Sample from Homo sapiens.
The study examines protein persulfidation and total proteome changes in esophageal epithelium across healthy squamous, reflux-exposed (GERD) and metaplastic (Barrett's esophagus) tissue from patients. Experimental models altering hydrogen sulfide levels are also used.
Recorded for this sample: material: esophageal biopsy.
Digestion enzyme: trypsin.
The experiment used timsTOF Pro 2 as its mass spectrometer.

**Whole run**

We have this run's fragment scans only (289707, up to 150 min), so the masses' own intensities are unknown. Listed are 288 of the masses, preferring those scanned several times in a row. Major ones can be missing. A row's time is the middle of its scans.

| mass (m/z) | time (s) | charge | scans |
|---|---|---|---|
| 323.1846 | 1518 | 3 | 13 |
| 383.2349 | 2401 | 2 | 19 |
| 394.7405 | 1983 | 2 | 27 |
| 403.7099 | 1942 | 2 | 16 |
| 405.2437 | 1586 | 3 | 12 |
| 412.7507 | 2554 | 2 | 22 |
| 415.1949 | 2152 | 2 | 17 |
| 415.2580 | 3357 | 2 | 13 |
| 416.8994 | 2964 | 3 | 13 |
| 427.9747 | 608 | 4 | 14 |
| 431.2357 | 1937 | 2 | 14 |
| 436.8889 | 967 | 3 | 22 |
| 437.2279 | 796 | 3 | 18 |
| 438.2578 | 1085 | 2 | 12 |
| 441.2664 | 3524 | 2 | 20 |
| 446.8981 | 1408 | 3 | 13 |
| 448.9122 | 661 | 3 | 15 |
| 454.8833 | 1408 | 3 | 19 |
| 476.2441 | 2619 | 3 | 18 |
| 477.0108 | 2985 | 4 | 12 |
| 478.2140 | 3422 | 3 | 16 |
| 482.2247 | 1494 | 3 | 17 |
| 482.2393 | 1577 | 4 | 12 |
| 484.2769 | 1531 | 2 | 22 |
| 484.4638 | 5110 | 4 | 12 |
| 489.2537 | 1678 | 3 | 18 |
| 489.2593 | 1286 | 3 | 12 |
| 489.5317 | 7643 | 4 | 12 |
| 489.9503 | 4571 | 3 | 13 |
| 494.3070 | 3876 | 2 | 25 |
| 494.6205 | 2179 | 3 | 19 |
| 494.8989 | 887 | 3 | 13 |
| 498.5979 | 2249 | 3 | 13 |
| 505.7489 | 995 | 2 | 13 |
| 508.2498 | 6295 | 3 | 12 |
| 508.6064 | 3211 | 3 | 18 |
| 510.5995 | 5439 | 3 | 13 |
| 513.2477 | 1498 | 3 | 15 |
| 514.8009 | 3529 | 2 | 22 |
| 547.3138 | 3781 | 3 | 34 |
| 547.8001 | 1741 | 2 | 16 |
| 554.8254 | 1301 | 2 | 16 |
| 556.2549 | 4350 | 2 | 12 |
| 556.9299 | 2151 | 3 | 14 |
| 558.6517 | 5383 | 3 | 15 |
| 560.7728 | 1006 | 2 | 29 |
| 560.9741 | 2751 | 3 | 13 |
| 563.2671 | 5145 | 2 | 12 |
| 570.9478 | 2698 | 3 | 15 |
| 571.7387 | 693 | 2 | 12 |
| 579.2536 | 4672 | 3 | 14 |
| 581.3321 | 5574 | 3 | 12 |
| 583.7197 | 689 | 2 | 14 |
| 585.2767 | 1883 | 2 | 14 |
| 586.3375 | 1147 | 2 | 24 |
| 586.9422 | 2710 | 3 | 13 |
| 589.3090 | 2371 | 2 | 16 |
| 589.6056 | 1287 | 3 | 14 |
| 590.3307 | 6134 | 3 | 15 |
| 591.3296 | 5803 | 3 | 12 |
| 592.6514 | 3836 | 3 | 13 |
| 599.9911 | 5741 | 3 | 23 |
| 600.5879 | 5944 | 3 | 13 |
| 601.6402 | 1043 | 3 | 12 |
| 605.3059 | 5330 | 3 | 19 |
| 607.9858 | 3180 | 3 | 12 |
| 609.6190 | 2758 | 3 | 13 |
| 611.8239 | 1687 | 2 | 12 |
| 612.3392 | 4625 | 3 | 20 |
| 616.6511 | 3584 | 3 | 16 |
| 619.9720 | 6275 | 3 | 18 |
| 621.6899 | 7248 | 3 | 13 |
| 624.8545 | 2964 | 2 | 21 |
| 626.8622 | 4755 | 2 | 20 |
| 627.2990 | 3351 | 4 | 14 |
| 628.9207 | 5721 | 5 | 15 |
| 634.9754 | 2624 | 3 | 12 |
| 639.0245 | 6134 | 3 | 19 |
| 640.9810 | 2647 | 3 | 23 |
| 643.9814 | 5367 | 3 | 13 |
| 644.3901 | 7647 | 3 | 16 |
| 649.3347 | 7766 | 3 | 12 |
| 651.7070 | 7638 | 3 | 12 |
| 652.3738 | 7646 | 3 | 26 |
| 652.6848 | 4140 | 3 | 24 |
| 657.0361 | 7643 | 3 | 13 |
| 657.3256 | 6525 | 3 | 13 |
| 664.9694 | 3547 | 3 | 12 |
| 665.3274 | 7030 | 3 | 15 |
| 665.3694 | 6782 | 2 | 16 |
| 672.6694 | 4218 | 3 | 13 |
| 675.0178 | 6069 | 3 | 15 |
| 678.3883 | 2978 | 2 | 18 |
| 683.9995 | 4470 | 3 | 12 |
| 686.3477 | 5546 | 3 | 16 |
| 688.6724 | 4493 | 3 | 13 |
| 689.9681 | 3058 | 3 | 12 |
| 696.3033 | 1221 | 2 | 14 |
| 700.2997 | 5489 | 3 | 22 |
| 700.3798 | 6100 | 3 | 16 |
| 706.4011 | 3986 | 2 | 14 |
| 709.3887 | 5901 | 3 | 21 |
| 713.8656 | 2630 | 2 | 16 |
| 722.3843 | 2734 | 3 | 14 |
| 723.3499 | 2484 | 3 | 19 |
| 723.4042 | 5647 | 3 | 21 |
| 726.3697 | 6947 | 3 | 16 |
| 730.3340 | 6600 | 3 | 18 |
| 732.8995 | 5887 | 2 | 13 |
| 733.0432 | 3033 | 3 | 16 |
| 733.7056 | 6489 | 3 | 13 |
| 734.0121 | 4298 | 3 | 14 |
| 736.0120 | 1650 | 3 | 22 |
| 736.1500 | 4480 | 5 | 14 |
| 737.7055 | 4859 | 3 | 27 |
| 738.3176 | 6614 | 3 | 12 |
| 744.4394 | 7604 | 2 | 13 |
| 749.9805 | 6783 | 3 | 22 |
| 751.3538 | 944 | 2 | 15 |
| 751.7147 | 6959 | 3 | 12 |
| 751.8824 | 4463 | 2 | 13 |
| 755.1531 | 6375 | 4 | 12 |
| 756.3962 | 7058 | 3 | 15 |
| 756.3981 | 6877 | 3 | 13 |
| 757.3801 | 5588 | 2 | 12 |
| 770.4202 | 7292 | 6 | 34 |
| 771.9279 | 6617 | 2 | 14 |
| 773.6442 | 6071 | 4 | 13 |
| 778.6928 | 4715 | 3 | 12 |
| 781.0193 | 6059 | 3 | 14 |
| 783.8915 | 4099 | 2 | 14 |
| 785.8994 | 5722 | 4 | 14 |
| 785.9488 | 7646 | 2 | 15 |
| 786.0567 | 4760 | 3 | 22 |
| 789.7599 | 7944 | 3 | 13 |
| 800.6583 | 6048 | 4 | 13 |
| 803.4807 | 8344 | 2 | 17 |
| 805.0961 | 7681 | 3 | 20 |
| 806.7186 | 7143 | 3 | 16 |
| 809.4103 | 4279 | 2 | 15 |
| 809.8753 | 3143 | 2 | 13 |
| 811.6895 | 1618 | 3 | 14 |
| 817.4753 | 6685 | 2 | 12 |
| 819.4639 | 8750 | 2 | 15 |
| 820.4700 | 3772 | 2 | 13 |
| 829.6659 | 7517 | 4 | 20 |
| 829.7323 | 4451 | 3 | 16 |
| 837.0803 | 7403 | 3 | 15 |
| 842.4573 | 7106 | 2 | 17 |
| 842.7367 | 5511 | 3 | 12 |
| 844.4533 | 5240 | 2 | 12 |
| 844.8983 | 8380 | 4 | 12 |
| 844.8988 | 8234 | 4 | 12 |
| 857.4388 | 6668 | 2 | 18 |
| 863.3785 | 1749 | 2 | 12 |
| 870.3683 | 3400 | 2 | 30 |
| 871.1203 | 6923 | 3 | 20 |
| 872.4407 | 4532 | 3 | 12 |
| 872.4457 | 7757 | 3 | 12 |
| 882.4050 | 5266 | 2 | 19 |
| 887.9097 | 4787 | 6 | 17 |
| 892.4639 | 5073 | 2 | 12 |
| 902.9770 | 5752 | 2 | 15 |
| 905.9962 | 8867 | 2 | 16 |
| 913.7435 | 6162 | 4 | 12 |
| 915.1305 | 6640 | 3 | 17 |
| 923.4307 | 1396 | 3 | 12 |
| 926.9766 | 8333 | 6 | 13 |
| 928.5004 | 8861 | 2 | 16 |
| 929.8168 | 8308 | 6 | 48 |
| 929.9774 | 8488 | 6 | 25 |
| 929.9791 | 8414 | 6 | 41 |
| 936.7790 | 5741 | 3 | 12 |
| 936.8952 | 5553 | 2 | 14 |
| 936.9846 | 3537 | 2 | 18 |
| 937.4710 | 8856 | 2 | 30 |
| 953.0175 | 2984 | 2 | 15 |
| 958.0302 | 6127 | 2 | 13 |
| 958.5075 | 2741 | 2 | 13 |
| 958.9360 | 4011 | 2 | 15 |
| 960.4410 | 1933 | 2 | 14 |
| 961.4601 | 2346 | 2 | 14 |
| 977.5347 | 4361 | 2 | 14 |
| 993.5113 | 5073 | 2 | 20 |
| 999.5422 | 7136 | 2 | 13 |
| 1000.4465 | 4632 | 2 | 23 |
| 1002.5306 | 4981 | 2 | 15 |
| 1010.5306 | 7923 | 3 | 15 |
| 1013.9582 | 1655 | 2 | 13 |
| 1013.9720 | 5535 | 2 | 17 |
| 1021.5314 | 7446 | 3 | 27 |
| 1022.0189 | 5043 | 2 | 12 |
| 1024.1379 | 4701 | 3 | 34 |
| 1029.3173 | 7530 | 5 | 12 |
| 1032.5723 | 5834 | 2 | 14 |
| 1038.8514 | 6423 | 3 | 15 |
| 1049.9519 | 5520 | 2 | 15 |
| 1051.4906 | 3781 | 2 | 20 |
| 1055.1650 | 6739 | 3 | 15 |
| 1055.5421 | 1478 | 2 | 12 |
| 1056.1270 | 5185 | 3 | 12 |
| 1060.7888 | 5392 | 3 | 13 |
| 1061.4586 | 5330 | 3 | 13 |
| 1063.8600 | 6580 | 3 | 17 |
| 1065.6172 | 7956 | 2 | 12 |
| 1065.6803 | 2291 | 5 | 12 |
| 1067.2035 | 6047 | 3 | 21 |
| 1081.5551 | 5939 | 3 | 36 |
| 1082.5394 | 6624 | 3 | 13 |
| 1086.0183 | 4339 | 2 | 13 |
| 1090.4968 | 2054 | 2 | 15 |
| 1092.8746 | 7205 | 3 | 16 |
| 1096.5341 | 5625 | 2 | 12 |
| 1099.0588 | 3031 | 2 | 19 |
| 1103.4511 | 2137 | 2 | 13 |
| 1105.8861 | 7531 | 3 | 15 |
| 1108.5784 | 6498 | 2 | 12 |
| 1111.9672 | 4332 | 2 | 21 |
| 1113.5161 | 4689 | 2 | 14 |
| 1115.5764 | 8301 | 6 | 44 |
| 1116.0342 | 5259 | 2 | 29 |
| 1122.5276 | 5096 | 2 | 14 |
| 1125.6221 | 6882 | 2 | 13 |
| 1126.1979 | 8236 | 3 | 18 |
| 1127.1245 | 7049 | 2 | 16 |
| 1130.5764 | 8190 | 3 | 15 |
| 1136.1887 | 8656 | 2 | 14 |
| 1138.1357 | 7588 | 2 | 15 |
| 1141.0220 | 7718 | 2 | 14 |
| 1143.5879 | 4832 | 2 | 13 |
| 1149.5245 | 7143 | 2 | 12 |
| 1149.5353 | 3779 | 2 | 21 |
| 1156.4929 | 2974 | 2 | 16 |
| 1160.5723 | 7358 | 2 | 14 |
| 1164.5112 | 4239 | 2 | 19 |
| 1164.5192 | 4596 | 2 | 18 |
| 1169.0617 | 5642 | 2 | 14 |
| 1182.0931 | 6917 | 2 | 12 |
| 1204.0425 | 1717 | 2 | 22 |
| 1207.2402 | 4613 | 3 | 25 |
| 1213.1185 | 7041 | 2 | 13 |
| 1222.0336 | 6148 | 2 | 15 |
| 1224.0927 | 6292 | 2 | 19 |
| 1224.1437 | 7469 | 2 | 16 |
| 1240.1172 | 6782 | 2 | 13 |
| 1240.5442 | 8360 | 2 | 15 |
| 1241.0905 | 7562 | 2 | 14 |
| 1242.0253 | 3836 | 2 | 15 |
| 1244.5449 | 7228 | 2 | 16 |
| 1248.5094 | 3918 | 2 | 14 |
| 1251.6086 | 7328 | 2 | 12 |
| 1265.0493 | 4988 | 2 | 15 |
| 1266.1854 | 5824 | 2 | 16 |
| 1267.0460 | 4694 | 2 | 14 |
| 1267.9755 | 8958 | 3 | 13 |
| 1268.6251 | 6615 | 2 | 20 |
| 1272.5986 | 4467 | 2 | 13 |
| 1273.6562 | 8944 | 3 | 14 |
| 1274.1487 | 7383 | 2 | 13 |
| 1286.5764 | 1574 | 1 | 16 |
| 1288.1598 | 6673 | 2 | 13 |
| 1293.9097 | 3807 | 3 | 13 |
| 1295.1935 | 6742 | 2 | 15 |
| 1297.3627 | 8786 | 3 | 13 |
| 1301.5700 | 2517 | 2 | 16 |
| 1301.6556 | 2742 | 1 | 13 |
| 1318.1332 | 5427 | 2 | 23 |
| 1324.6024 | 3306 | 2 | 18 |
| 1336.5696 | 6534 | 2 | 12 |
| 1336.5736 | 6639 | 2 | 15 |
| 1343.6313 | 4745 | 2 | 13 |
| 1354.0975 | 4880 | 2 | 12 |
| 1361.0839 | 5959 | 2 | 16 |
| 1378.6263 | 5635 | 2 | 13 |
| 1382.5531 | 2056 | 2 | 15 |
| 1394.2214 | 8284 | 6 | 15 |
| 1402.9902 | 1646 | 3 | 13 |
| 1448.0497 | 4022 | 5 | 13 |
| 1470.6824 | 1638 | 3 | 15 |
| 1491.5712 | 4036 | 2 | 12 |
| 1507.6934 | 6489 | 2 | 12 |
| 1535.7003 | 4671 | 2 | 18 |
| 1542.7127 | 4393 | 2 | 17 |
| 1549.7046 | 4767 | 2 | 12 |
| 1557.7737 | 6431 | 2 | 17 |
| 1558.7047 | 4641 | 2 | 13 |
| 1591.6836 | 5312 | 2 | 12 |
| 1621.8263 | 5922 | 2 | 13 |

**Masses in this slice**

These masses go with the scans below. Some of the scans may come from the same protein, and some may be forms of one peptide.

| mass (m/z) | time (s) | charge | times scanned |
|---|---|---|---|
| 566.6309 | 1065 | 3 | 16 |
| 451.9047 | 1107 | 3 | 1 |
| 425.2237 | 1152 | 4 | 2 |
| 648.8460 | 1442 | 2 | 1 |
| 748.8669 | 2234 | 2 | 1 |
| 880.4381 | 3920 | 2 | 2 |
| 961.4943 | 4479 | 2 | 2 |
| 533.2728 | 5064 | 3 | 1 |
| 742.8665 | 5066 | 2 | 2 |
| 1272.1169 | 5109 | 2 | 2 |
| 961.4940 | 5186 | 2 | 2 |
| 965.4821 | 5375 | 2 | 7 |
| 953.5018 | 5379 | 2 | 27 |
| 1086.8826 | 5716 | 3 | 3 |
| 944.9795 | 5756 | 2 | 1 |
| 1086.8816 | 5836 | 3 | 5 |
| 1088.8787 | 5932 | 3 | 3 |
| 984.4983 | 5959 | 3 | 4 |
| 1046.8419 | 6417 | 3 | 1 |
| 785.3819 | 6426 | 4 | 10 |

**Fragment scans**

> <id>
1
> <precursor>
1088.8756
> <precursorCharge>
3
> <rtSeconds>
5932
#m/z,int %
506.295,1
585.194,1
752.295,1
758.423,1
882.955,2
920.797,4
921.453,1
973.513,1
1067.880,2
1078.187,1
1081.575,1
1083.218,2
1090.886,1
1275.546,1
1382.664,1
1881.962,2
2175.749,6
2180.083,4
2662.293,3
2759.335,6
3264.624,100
Assignments: [(3264.624, "prec+"), (2759.335, "y(27)+"), (2662.293, "y(26)+"), (1083.218, "prec-NH3+++"), (506.295, "b(4)+")]
ID: KYTLPP[+15.9949]GVDPTQVSSSLSPEGTLTVEAPMPK with a sodium ion in place of a proton (+21.982 Da); the site is not settled - long shot, 25%; KYTLPPGVDPTQVSSSLSPEGTLTVEAPM[+15.9949]PK, carrying a sodium ion in place of a proton (+21.982 Da) at an undetermined site - long shot, 10%
The peaks do not settle the modification site.
From: Heat shock protein beta-1 (HSPB1, P04792), if the peptide is right

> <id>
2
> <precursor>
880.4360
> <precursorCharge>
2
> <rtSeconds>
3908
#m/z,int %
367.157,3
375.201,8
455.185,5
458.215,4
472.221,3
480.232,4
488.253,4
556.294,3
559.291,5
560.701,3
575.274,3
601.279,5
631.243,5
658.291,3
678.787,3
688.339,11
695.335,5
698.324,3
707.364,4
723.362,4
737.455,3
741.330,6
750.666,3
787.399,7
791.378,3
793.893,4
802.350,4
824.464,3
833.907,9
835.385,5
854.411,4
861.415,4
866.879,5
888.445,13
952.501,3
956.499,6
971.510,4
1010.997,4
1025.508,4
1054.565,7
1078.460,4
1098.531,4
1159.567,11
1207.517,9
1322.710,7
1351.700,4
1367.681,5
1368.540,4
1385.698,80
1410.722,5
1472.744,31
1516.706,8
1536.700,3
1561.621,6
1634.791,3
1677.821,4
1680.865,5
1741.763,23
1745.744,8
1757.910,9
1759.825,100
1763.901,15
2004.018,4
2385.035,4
Assignments: [(1385.698, "y(13)+"), (1472.744, "y(14)+"), (888.445, "y(8)+"), (688.339, "y(6)+"), (1516.706, "b(15)+"), (787.399, "y(7)+"), (741.330, "b(8)-H2O+"), (559.291, "y(5)+"), (1367.681, "y(13)-H2O+"), (601.279, "b(6)+"), (854.411, "b(9)-H2O+"), (488.253, "y(4)+"), (1351.700, "b(14)-H2O+")]
ID: SSLSPEGTLTVEAPM[+15.9949]PK - toss-up, 60%; SSLSPEGTLTVEAP[+15.9949]MPK - long shot, 30%
The peaks do not settle the modification site.
From: Heat shock protein beta-1 (HSPB1, P04792)

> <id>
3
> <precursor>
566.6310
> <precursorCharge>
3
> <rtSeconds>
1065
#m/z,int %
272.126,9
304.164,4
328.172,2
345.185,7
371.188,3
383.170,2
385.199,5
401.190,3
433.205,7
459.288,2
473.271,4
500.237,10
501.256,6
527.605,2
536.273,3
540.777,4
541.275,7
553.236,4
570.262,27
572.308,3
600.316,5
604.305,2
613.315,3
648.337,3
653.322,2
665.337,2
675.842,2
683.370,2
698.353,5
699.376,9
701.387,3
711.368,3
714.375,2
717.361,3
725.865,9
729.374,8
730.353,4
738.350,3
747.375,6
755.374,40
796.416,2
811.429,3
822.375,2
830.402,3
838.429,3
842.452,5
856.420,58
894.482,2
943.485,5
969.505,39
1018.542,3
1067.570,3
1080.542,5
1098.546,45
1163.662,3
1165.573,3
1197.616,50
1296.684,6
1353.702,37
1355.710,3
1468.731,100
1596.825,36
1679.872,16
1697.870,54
Assignments: [(1468.731, "y(13)+"), (856.420, "y(7)+"), (1697.870, "prec+"), (1197.616, "y(10)+"), (1098.546, "y(9)+"), (755.374, "y(6)+"), (969.505, "y(8)+"), (1353.702, "y(12)+"), (1596.825, "y(14)+"), (570.262, "y(4)+"), (725.865, "y(13)-H2O++"), (729.374, "b(7)+"), (433.205, "y(3)+"), (1296.684, "y(11)+"), (698.353, "y(5)+"), (1080.542, "y(9)-H2O+"), (842.452, "b(8)+"), (553.236, "y(4)-NH3+"), (540.777, "y(9)-H2O++"), (711.368, "b(7)-H2O+"), (738.350, "y(6)-NH3+"), (371.188, "int DGVV")]
ID: TKDGVVEITGKHEER - near certain, 99%
From: Heat shock protein beta-1 (HSPB1, P04792)

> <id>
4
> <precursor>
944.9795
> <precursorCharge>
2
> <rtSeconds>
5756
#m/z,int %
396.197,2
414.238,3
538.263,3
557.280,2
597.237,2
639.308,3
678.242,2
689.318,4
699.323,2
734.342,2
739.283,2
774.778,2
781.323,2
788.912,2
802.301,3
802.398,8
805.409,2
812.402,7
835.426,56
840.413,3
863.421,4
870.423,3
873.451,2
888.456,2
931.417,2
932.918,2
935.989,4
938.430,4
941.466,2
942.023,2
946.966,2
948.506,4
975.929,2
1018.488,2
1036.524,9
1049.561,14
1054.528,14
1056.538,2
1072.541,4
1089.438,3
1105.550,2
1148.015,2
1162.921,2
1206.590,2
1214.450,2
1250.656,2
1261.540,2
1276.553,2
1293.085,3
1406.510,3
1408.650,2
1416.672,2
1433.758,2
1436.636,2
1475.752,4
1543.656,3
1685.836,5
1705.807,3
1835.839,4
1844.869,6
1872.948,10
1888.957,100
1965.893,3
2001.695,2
Assignments: [(1888.957, "prec+"), (835.426, "y(7)+"), (1049.561, "y(9)+"), (1054.528, "b(10)+"), (1036.524, "b(10)-H2O+"), (802.398, "y(14)++"), (948.506, "y(8)+"), (1475.752, "y(13)+"), (935.989, "prec-H2O++"), (840.413, "b(8)+"), (538.263, "y(4)+"), (639.308, "y(5)+"), (414.238, "b(4)+"), (1250.656, "b(12)+"), (941.466, "b(9)+"), (888.456, "y(16)++")]
ID: LATQSN[-17.0265]EITIPVTFESR - likely, 70%
From: Heat shock protein beta-1 (HSPB1, P04792), if the peptide is right

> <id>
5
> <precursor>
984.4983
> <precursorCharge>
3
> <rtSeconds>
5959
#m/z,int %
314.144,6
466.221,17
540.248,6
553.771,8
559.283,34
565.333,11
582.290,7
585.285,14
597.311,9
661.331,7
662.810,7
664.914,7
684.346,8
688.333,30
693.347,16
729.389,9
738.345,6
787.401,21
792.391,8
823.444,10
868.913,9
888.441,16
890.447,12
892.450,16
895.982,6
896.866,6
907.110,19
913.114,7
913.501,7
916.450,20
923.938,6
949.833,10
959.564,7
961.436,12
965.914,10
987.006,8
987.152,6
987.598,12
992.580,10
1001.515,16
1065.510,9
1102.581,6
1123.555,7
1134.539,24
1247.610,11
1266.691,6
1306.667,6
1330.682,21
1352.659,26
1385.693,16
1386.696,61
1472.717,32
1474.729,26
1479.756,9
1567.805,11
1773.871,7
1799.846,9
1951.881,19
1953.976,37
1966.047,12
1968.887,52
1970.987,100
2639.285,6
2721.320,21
Assignments: [(559.283, "y(5)+"), (1472.717, "y(14)+"), (688.333, "y(6)+"), (787.401, "y(7)+"), (1001.515, "y(9)+"), (693.347, "y(13)++"), (888.441, "y(8)+"), (1385.693, "y(13)+"), (1567.805, "y(15)-H2O+"), (565.333, "b(6)+"), (1479.756, "b(15)+"), (684.346, "y(13)-H2O++"), (913.114, "y(27)+++"), (1102.581, "y(10)+"), (923.938, "y(18)++")]
ID: TLPPGVDPTQVSSSLSPEGTLTVEAPM[+15.9949]PK - toss-up, 60%; TLPPGVDPTQVSSSLSPEGTLTVEAP[+15.9949]MPK - long shot, 15%; TLPPGVDPTQVSSSLSPEGTLTVEAPMP[+15.9949]K - long shot, 15%
The peaks do not settle the modification site.
From: Heat shock protein beta-1 (HSPB1, P04792)

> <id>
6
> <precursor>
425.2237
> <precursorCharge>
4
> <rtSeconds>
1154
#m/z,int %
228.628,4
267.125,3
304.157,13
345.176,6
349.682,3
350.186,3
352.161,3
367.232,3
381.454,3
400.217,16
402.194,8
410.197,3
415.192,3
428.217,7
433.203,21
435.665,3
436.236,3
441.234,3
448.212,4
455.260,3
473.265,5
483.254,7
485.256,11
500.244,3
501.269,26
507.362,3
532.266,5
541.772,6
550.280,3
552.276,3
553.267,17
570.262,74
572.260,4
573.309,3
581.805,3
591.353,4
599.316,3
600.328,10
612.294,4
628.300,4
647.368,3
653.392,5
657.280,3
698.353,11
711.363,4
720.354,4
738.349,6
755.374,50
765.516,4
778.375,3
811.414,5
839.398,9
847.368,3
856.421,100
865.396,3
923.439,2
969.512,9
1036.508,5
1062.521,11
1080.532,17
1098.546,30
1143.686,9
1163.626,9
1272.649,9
Same neutral mass as scan 3, in a different charge state. Recurring here: that scan's y(3)+, y(4)+, y(5)+, y(6)+, y(7)+, y(8)+ and y(9)+.
Assignments: [(856.421, "y(7)+"), (570.262, "y(4)+"), (755.374, "y(6)+"), (1098.546, "y(9)+"), (501.269, "b(5)+"), (433.203, "y(3)+"), (1080.532, "y(9)-H2O+"), (400.217, "int KDGV"), (304.157, "y(2)+"), (485.256, "y(8)++"), (698.353, "y(5)+"), (600.328, "b(6)+"), (839.398, "y(7)-NH3+"), (969.512, "y(8)+"), (402.194, "b(4)+"), (483.254, "b(5)-H2O+"), (738.349, "y(6)-NH3+"), (345.176, "b(3)+"), (473.265, "a(5)+"), (711.363, "b(7)-H2O+"), (415.192, "y(3)-H2O+"), (349.682, "y(5)++"), (599.316, "y(10)++")]
ID: TKDGVVEITGKHEER - near certain, 99%
From: Heat shock protein beta-1 (HSPB1, P04792)

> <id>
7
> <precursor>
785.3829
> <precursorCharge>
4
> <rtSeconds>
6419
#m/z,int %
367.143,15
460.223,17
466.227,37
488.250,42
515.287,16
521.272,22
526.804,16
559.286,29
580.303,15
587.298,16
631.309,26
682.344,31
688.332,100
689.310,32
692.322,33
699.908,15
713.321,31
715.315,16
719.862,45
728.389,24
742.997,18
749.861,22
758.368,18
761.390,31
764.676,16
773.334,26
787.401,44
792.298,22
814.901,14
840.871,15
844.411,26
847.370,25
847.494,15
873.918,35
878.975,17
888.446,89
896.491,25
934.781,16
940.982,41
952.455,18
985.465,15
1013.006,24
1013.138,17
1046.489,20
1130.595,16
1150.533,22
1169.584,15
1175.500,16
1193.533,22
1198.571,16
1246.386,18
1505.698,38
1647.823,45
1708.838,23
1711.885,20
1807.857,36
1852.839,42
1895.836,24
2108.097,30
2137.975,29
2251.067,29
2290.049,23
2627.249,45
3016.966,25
Assignments: [(688.332, "y(6)+"), (888.446, "y(8)+"), (787.401, "y(7)+"), (1852.839, "y(18)-H2O+"), (488.250, "y(4)+"), (466.227, "int PPGVD"), (2137.975, "b(21)+"), (2251.067, "b(22)+"), (559.286, "y(5)+"), (728.389, "b(7)+"), (1169.584, "b(11)+"), (580.303, "y(11)++"), (985.465, "y(19)++")]
ID: YTLPPGVDPTQVSSSLSPEGTLTVEAPM[+15.9949]PK plus an aluminium ion in place of three protons (+23.958 Da), site not determined - long shot, 30%
From: Heat shock protein beta-1 (HSPB1, P04792), if the peptide is right

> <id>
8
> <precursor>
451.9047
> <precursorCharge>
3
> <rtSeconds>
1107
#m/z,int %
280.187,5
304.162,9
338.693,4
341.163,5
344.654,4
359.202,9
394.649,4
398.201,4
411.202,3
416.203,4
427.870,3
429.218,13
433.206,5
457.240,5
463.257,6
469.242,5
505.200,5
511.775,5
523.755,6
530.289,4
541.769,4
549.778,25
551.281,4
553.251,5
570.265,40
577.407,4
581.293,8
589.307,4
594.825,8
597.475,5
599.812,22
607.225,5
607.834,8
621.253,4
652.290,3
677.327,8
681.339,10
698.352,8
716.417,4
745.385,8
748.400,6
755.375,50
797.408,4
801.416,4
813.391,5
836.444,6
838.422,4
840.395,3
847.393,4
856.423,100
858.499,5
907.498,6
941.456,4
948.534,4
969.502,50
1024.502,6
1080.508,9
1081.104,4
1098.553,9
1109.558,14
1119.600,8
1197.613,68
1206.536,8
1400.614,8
Against scan 6, the neutral mass is about 344.17 Da lighter. Shared peaks include scan 6's y(2)+, y(3)+, y(4)+, y(5)+, y(6)+, y(7)+, y(8)+ and y(9)+.
Assignments: [(856.423, "y(7)+"), (1197.613, "y(10)+"), (755.375, "y(6)+"), (969.502, "y(8)+"), (570.265, "y(4)+"), (549.778, "y(9)++"), (681.339, "y(5)-NH3+"), (1098.553, "y(9)+"), (304.162, "y(2)+"), (581.293, "b(11)-H2O++"), (698.352, "y(5)+"), (341.163, "y(5)-NH3++"), (433.206, "y(3)+"), (838.422, "y(7)-H2O+")]
ID: GVVEITGKHEER - near certain, 99%
From: Heat shock protein beta-1 (HSPB1, P04792)

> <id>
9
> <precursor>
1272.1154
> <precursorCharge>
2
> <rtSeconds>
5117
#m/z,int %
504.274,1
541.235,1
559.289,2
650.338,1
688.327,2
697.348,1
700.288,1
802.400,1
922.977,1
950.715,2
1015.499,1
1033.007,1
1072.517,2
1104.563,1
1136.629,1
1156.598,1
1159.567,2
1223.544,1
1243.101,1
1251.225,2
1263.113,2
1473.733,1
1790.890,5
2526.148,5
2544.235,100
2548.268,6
Assignments: [(688.327, "y(6)+"), (559.289, "y(5)+"), (1263.113, "prec-H2O++"), (697.348, "b(7)+")]
ID: GVDPTQVSSSLSPEGTLTVEAPM[+15.9949]PK - toss-up, 40%; GVDPTQVSSSLSPEGTLTVEAP[+15.9949]MPK - long shot, 10%; GVDPTQVSSSLSPEGTLTVEAPMP[+15.9949]K - long shot, 10%
The peaks do not settle the modification site.
From: Heat shock protein beta-1 (HSPB1, P04792), if the peptide is right

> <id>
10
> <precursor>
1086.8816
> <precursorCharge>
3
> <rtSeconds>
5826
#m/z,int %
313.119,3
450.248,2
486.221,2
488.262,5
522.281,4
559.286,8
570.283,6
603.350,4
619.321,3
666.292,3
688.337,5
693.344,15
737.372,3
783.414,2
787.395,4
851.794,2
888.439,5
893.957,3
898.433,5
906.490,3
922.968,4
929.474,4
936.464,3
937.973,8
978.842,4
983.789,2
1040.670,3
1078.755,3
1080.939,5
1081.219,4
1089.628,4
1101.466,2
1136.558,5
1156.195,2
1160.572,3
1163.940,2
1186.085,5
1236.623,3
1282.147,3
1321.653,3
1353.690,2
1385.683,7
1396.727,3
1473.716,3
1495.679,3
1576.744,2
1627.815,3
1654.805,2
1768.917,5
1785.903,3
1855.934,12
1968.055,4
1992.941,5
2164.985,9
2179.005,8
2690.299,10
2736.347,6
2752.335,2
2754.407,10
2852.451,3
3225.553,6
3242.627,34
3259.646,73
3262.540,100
Assignments: no assignments
ID: none found

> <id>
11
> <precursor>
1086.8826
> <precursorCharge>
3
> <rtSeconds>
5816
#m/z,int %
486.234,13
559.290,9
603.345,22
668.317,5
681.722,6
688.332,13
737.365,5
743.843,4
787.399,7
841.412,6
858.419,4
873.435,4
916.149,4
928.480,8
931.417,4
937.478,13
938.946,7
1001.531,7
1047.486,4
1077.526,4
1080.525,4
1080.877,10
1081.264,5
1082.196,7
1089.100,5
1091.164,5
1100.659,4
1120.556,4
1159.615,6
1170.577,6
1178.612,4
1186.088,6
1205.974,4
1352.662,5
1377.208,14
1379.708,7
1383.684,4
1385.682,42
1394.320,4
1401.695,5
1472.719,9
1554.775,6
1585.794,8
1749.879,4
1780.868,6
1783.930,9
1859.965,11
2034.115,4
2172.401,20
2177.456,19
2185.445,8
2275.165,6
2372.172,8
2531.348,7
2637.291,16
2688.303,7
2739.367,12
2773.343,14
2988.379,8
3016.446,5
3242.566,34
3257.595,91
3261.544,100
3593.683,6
Assignments: no assignments
ID: no reliable match

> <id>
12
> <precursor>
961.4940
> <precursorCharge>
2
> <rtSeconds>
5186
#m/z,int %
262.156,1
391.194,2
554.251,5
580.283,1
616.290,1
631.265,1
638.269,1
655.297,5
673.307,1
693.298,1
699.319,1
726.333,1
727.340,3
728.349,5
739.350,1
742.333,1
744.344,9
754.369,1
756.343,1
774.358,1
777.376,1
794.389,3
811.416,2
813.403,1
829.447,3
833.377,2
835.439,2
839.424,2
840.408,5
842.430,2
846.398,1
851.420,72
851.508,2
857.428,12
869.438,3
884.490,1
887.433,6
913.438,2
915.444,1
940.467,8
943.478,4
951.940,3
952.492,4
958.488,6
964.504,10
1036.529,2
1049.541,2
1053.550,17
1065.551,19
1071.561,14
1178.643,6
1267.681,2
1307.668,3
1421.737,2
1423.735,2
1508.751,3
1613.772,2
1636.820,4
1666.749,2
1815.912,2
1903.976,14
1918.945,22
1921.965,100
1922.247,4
Assignments: no assignments
ID: no reliable match

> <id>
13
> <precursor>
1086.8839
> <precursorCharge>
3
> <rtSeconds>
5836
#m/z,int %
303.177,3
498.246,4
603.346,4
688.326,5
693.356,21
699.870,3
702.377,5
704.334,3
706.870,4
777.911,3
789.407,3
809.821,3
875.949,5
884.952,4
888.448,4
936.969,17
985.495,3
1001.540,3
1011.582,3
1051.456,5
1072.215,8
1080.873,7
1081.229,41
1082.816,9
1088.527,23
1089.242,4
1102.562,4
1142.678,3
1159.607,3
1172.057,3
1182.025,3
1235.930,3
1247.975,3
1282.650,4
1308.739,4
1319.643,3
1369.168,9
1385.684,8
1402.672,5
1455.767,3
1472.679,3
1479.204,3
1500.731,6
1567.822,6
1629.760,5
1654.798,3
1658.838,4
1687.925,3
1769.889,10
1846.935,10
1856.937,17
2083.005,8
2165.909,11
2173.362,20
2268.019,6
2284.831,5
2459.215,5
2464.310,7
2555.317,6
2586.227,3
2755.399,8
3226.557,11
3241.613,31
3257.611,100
Assignments: [(1081.229, "prec-NH3+++"), (693.356, "y(13)++"), (1856.937, "b(18)-NH3+"), (1769.889, "b(17)-NH3+"), (1846.935, "y(18)+"), (2083.005, "b(20)-NH3+"), (1385.684, "y(13)+"), (1080.873, "prec-H2O+++"), (1567.822, "y(15)-H2O+"), (688.326, "y(6)+"), (706.870, "b(13)++"), (1102.562, "y(10)+"), (884.952, "b(17)-H2O++"), (888.448, "y(8)+"), (603.346, "b(5)+"), (1319.643, "y(26)-H2O++"), (1159.607, "y(11)+"), (1001.540, "y(9)+")]
ID: KYTLPP[+15.9949]GVDPTQVSSSLSPEGTLTVEAPM[+15.9949]PK - long shot, 25%
From: Heat shock protein beta-1 (HSPB1, P04792), if the peptide is right

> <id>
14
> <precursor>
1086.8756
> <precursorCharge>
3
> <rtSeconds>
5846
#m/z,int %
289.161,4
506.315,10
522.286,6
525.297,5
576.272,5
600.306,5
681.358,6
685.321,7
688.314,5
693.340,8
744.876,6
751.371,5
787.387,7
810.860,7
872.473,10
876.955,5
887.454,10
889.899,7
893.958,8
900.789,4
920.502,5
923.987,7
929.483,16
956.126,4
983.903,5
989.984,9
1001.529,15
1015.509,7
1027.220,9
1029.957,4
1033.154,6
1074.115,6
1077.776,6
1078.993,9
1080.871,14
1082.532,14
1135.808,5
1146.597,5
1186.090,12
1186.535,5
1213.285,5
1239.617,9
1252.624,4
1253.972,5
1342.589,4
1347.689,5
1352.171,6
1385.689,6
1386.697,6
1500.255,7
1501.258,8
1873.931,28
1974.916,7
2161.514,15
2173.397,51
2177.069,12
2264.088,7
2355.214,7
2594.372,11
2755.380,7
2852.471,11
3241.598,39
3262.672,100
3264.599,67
Assignments: no assignments
ID: no reliable match

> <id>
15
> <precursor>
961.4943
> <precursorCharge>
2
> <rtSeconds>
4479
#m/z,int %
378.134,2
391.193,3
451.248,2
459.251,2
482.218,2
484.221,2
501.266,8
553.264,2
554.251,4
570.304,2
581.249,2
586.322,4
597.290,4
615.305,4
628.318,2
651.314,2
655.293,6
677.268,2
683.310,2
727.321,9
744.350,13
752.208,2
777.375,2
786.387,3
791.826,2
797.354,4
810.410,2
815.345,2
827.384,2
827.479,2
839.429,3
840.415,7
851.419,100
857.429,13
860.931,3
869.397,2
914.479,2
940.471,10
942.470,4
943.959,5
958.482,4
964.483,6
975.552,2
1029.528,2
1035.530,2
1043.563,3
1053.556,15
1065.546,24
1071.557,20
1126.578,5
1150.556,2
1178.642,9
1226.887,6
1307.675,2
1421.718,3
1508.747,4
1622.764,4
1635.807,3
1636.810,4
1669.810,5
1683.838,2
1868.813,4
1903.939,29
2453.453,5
Assignments: no assignments
ID: no reliable match

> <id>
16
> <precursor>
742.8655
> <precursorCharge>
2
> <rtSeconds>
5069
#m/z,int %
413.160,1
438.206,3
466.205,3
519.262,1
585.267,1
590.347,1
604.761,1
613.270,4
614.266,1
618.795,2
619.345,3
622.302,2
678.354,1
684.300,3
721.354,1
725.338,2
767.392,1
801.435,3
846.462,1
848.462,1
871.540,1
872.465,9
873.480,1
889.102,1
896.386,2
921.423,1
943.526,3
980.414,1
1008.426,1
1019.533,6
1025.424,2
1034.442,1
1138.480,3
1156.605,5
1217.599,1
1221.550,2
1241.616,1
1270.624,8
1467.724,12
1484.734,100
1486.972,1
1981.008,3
Assignments: [(1484.734, "prec+"), (872.465, "y(8)+"), (1270.624, "y(11)+"), (1019.533, "y(9)+"), (1156.605, "y(10)+"), (613.270, "b(5)+"), (684.300, "b(6)+"), (438.206, "a(4)+"), (466.205, "b(4)+"), (801.435, "y(7)+"), (1025.424, "b(9)+"), (1221.550, "b(11)-H2O+"), (896.386, "b(8)+")]
ID: DVNHFAPDELTVK - near certain, 99%
From: Heat shock protein beta-1 (HSPB1, P04792)

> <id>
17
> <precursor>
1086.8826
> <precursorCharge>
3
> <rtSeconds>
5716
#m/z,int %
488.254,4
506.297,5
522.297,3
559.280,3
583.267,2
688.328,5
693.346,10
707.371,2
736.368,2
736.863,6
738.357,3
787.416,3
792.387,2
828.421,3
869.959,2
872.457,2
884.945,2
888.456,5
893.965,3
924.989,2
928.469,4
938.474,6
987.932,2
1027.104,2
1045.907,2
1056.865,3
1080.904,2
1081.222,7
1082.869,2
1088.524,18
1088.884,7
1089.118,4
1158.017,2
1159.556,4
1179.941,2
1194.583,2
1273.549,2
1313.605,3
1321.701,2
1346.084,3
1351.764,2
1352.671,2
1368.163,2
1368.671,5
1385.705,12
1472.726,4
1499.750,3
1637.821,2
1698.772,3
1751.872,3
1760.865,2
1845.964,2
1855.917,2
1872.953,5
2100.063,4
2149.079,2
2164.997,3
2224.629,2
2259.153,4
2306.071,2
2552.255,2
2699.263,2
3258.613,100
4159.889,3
Assignments: [(1385.705, "y(13)+"), (693.346, "y(13)++"), (1081.222, "prec-NH3+++"), (736.863, "y(14)++"), (1368.671, "y(13)-NH3+"), (506.297, "b(4)+"), (688.328, "y(6)+"), (888.456, "y(8)+"), (928.469, "b(18)-H2O++"), (488.254, "y(4)+"), (2100.063, "b(20)+"), (1472.726, "y(14)+"), (1499.750, "b(14)+"), (559.280, "y(5)+"), (893.965, "b(17)++"), (787.416, "y(7)+"), (828.421, "b(16)-H2O++"), (1855.917, "b(18)-H2O+"), (1368.163, "y(27)-H2O++"), (884.945, "b(17)-H2O++"), (1080.904, "prec-H2O+++"), (1321.701, "y(13)-CH4SO+")]
ID: KYTLPP[+15.9949]GVDPTQVSSSLSPEGTLTVEAPM[+15.9949]PK - long shot, 25%
From: Heat shock protein beta-1 (HSPB1, P04792), if the peptide is right

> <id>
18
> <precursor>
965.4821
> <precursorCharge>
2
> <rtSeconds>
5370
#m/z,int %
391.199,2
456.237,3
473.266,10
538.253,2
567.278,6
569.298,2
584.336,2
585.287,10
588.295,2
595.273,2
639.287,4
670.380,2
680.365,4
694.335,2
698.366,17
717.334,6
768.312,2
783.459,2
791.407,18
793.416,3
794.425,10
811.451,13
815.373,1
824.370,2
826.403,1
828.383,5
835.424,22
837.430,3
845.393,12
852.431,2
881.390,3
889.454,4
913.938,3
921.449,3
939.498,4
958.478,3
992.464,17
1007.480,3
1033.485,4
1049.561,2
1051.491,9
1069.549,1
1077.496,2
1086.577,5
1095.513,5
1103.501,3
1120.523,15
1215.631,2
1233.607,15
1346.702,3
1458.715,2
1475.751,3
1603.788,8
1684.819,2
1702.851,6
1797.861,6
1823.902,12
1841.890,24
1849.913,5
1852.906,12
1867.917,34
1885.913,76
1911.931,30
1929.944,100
Assignments: [(1929.944, "prec+"), (835.424, "y(7)+"), (1095.513, "b(10)+"), (881.390, "b(8)+"), (768.312, "b(7)+"), (538.253, "y(4)+"), (391.199, "y(3)+"), (1077.496, "b(10)-H2O+"), (1049.561, "y(9)+")]
ID: LATQSNEITIPVTFESR plus an aluminium ion in place of three protons (+23.958 Da), site not determined - long shot, 35%
From: Heat shock protein beta-1 (HSPB1, P04792), if the peptide is right

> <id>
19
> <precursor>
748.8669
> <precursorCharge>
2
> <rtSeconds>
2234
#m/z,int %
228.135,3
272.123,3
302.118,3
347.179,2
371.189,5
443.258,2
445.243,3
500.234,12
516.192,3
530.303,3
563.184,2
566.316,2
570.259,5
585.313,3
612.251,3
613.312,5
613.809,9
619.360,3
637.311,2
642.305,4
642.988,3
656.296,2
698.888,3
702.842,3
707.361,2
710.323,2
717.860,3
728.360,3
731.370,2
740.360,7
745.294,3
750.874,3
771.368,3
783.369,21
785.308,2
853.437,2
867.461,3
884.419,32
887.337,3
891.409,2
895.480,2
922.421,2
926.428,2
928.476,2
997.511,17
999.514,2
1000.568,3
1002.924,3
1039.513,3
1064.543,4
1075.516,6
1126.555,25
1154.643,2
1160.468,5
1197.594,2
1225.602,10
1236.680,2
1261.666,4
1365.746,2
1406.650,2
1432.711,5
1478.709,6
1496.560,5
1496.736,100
Assignments: [(1496.736, "prec+"), (884.419, "y(7)+"), (1126.555, "y(9)+"), (783.369, "y(6)+"), (997.511, "y(8)+"), (500.234, "b(5)+"), (1225.602, "y(10)+"), (740.360, "prec-NH3++"), (613.312, "b(6)+"), (570.259, "y(4)+"), (371.189, "b(4)+"), (1064.543, "b(10)+"), (272.123, "b(3)+")]
ID: DGVVEITGK[+27.9949]HEER - very likely, 90%
From: Heat shock protein beta-1 (HSPB1, P04792)

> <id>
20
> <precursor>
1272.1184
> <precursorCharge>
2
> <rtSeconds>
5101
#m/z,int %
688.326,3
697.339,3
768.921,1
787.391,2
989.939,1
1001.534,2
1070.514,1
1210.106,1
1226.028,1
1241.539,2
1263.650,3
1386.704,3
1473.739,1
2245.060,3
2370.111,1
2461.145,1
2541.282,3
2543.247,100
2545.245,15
Assignments: [(2543.247, "prec+"), (688.326, "y(6)+"), (697.339, "b(7)+"), (787.391, "y(7)+"), (1001.534, "y(9)+"), (2370.111, "y(23)-NH3+")]
ID: GVDPTQVSSSLSPEGTLTVEAPM[+15.9949]PK - toss-up, 40%; GVDPTQVSSSLSPEGTLTVEAP[+15.9949]MPK - long shot, 10%; GVDPTQVSSSLSPEGTLTVEAPMP[+15.9949]K - long shot, 10%
The peaks do not settle the modification site.
From: Heat shock protein beta-1 (HSPB1, P04792), if the peptide is right

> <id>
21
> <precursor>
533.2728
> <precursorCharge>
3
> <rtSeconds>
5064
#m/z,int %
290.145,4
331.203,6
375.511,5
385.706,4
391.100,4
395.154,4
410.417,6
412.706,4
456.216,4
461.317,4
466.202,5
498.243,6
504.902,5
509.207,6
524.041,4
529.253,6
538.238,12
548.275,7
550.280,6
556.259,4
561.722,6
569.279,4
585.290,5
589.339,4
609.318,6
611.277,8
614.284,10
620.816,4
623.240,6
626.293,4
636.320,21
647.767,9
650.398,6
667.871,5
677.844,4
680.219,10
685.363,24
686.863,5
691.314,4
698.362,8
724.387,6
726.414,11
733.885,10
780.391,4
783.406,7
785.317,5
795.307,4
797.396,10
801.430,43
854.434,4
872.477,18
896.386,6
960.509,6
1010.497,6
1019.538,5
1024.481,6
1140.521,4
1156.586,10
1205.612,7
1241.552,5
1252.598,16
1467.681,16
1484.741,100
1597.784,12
Relative to scan 16, this peptide measures about 113.08 Da heavier. Recurring here: scan 16's y(7)+, y(8)+, y(9)+ and y(10)+. Moved by the same mass: scan 16's b(6)+ to 797.396 (b(7)+ here).
Assignments: [(1484.741, "y(13)+"), (801.430, "y(7)+"), (685.363, "y(12)++"), (872.477, "y(8)+"), (797.396, "b(7)+"), (1156.586, "y(10)+"), (498.243, "int VNHF"), (1019.538, "y(9)+"), (466.202, "int DVNH"), (556.259, "int PDELT"), (626.293, "b(11)++"), (290.145, "b(5)++")]
ID: LDVNHFAPDELTVK - near certain, 99%
From: Heat shock protein beta-1 (HSPB1, P04792)

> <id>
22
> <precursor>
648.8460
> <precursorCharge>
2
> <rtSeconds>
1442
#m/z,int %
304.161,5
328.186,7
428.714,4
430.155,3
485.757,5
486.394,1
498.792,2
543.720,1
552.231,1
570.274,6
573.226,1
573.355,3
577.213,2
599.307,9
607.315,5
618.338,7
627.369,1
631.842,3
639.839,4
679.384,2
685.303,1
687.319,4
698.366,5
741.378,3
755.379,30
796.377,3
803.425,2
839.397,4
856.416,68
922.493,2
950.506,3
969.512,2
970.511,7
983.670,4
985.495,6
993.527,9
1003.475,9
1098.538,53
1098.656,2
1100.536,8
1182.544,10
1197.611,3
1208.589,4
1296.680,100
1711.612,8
Compared with scan 8, the neutral mass is about 57.01 Da lighter. The peaks in common include that scan's y(2)+, y(4)+, y(5)+, y(6)+, y(7)+, y(8)+, y(9)+ and y(10)+.
Assignments: [(1296.680, "prec+"), (856.416, "y(7)+"), (1098.538, "y(9)+"), (755.379, "y(6)+"), (993.527, "b(9)+"), (599.307, "y(10)++"), (328.186, "b(3)+"), (570.274, "y(4)+"), (304.161, "y(2)+"), (698.366, "y(5)+"), (639.839, "prec-H2O++"), (839.397, "y(7)-NH3+"), (428.714, "y(7)++"), (1197.611, "y(10)+"), (969.512, "y(8)+")]
ID: VVEITGKHEER - near certain, 99%
From: Heat shock protein beta-1 (HSPB1, P04792)

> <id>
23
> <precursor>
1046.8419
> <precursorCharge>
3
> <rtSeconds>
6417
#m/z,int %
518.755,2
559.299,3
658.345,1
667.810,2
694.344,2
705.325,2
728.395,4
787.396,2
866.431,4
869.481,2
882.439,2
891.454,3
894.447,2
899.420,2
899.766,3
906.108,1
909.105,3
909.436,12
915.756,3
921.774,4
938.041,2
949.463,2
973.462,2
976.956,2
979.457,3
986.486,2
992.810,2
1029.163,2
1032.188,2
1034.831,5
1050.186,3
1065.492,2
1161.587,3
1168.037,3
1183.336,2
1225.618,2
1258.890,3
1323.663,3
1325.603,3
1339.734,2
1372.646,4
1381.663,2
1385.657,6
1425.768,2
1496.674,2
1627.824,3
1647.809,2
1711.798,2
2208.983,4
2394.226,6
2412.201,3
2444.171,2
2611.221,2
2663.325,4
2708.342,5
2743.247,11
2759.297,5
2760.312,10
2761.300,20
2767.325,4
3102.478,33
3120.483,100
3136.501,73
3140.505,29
Assignments: [(2761.300, "y(27)+"), (2743.247, "y(27)-H2O+"), (728.395, "b(7)+"), (1372.646, "y(27)-NH3++"), (705.325, "y(13)++"), (976.956, "y(19)-NH3++"), (787.396, "y(7)+"), (1496.674, "y(14)+")]
ID: YTLPPGVDPTQVSSSLSPEGTLTVEAPM[+15.9949]PK with an aluminium ion in place of three protons (+23.958 Da) (unlocalised) - long shot, 30%; YTLPPGVDPTQVSSSLSPEGTLTVEAP[+15.9949]MPK and an aluminium ion in place of three protons (+23.958 Da), position not fixed by the fragments - long shot, 5%; YTLPPGVDPTQVSSSLSPEGTLTVEAPMP[+15.9949]K with an aluminium ion in place of three protons (+23.958 Da) (unlocalised) - long shot, 5%
The peaks do not settle the modification site.
From: Heat shock protein beta-1 (HSPB1, P04792), if the peptide is right

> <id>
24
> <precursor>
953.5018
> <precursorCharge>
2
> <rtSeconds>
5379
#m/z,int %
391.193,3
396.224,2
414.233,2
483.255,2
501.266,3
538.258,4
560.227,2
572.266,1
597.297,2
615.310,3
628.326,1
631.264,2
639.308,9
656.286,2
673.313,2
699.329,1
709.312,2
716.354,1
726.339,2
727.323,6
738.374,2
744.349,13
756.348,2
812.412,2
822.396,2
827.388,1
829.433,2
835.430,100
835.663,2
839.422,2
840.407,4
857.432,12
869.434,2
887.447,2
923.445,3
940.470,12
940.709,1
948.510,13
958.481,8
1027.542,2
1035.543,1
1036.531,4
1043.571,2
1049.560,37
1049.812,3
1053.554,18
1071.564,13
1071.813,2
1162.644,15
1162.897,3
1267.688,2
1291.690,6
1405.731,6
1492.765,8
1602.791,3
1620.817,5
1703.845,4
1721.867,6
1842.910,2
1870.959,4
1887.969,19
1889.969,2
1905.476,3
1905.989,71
Assignments: [(835.430, "y(7)+"), (1905.989, "prec+"), (1049.560, "y(9)+"), (1053.554, "b(10)-H2O+"), (1162.644, "y(10)+"), (948.510, "y(8)+"), (1071.564, "b(10)+"), (744.349, "b(7)+"), (940.470, "b(9)-H2O+"), (857.432, "b(8)+"), (639.308, "y(5)+"), (958.481, "b(9)+"), (1492.765, "y(13)+"), (1721.867, "y(15)+"), (1291.690, "y(11)+"), (1405.731, "y(12)+"), (727.323, "b(7)-NH3+"), (1620.817, "y(14)+"), (840.407, "b(8)-NH3+"), (538.258, "y(4)+"), (1703.845, "y(15)-H2O+"), (615.310, "b(6)+"), (391.193, "y(3)+"), (501.266, "b(5)+"), (839.422, "b(8)-H2O+"), (414.233, "b(4)+"), (726.339, "b(7)-H2O+"), (597.297, "b(6)-H2O+"), (738.374, "y(6)+"), (483.255, "b(5)-H2O+"), (1267.688, "b(12)+"), (396.224, "b(4)-H2O+"), (1043.571, "a(10)+"), (716.354, "a(7)+")]
ID: LATQSNEITIPVTFESR - near certain, 99%
From: Heat shock protein beta-1 (HSPB1, P04792)

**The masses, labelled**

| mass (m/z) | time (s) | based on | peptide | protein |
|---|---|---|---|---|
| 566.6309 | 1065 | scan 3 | TKDGVVEITGKHEER | HSPB1 |
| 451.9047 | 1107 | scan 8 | GVVEITGKHEER | HSPB1 |
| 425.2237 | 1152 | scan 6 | TKDGVVEITGKHEER | HSPB1 |
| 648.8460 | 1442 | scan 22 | VVEITGKHEER | HSPB1 |
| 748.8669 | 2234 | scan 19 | DGVVEITGK[+27.9949]HEER | HSPB1 |
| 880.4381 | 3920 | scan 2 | SSLSPEGTLTVEAPM[+15.9949]PK (site uncertain) | HSPB1 |
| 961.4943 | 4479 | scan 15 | not assigned | - |
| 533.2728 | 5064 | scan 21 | LDVNHFAPDELTVK | HSPB1 |
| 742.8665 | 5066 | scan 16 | DVNHFAPDELTVK | HSPB1 |
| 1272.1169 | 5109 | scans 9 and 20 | GVDPTQVSSSLSPEGTLTVEAPM[+15.9949]PK (only a guess) | HSPB1, if the peptide is right |
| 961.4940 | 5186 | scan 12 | not assigned | - |
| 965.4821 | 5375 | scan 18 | LATQSNEITIPVTFESR and an aluminium ion in place of three protons (+23.958 Da), position not fixed by the fragments (only a guess) | HSPB1, if the peptide is right |
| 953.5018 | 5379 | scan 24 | LATQSNEITIPVTFESR | HSPB1 |
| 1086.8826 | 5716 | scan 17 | KYTLPP[+15.9949]GVDPTQVSSSLSPEGTLTVEAPM[+15.9949]PK (only a guess) | HSPB1, if the peptide is right |
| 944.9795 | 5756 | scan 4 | LATQSN[-17.0265]EITIPVTFESR (uncertain) | HSPB1, if the peptide is right |
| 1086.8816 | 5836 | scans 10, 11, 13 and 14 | KYTLPP[+15.9949]GVDPTQVSSSLSPEGTLTVEAPM[+15.9949]PK (only a guess) | HSPB1, if the peptide is right |
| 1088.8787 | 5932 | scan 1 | KYTLPP[+15.9949]GVDPTQVSSSLSPEGTLTVEAPMPK plus a sodium ion in place of a proton (+21.982 Da), site not determined (only a guess) | HSPB1, if the peptide is right |
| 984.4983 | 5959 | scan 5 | TLPPGVDPTQVSSSLSPEGTLTVEAPM[+15.9949]PK (site uncertain) | HSPB1 |
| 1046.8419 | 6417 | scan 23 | YTLPPGVDPTQVSSSLSPEGTLTVEAPM[+15.9949]PK plus an aluminium ion in place of three protons (+23.958 Da), site not determined (only a guess) | HSPB1, if the peptide is right |
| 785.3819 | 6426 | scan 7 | YTLPPGVDPTQVSSSLSPEGTLTVEAPM[+15.9949]PK plus an aluminium ion in place of three protons (+23.958 Da), site not determined (only a guess) | HSPB1, if the peptide is right |

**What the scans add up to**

- Scans 2, 3, 5, 6, 8, 16, 19, 21, 22 and 24: 9 peptides of Heat shock protein beta-1 (HSPB1, P04792). These scans cover residues 99-127 and 143-188 of its 205 residues. Scans 1, 4, 7, 9, 13, 17, 18, 20 and 23 may belong here too.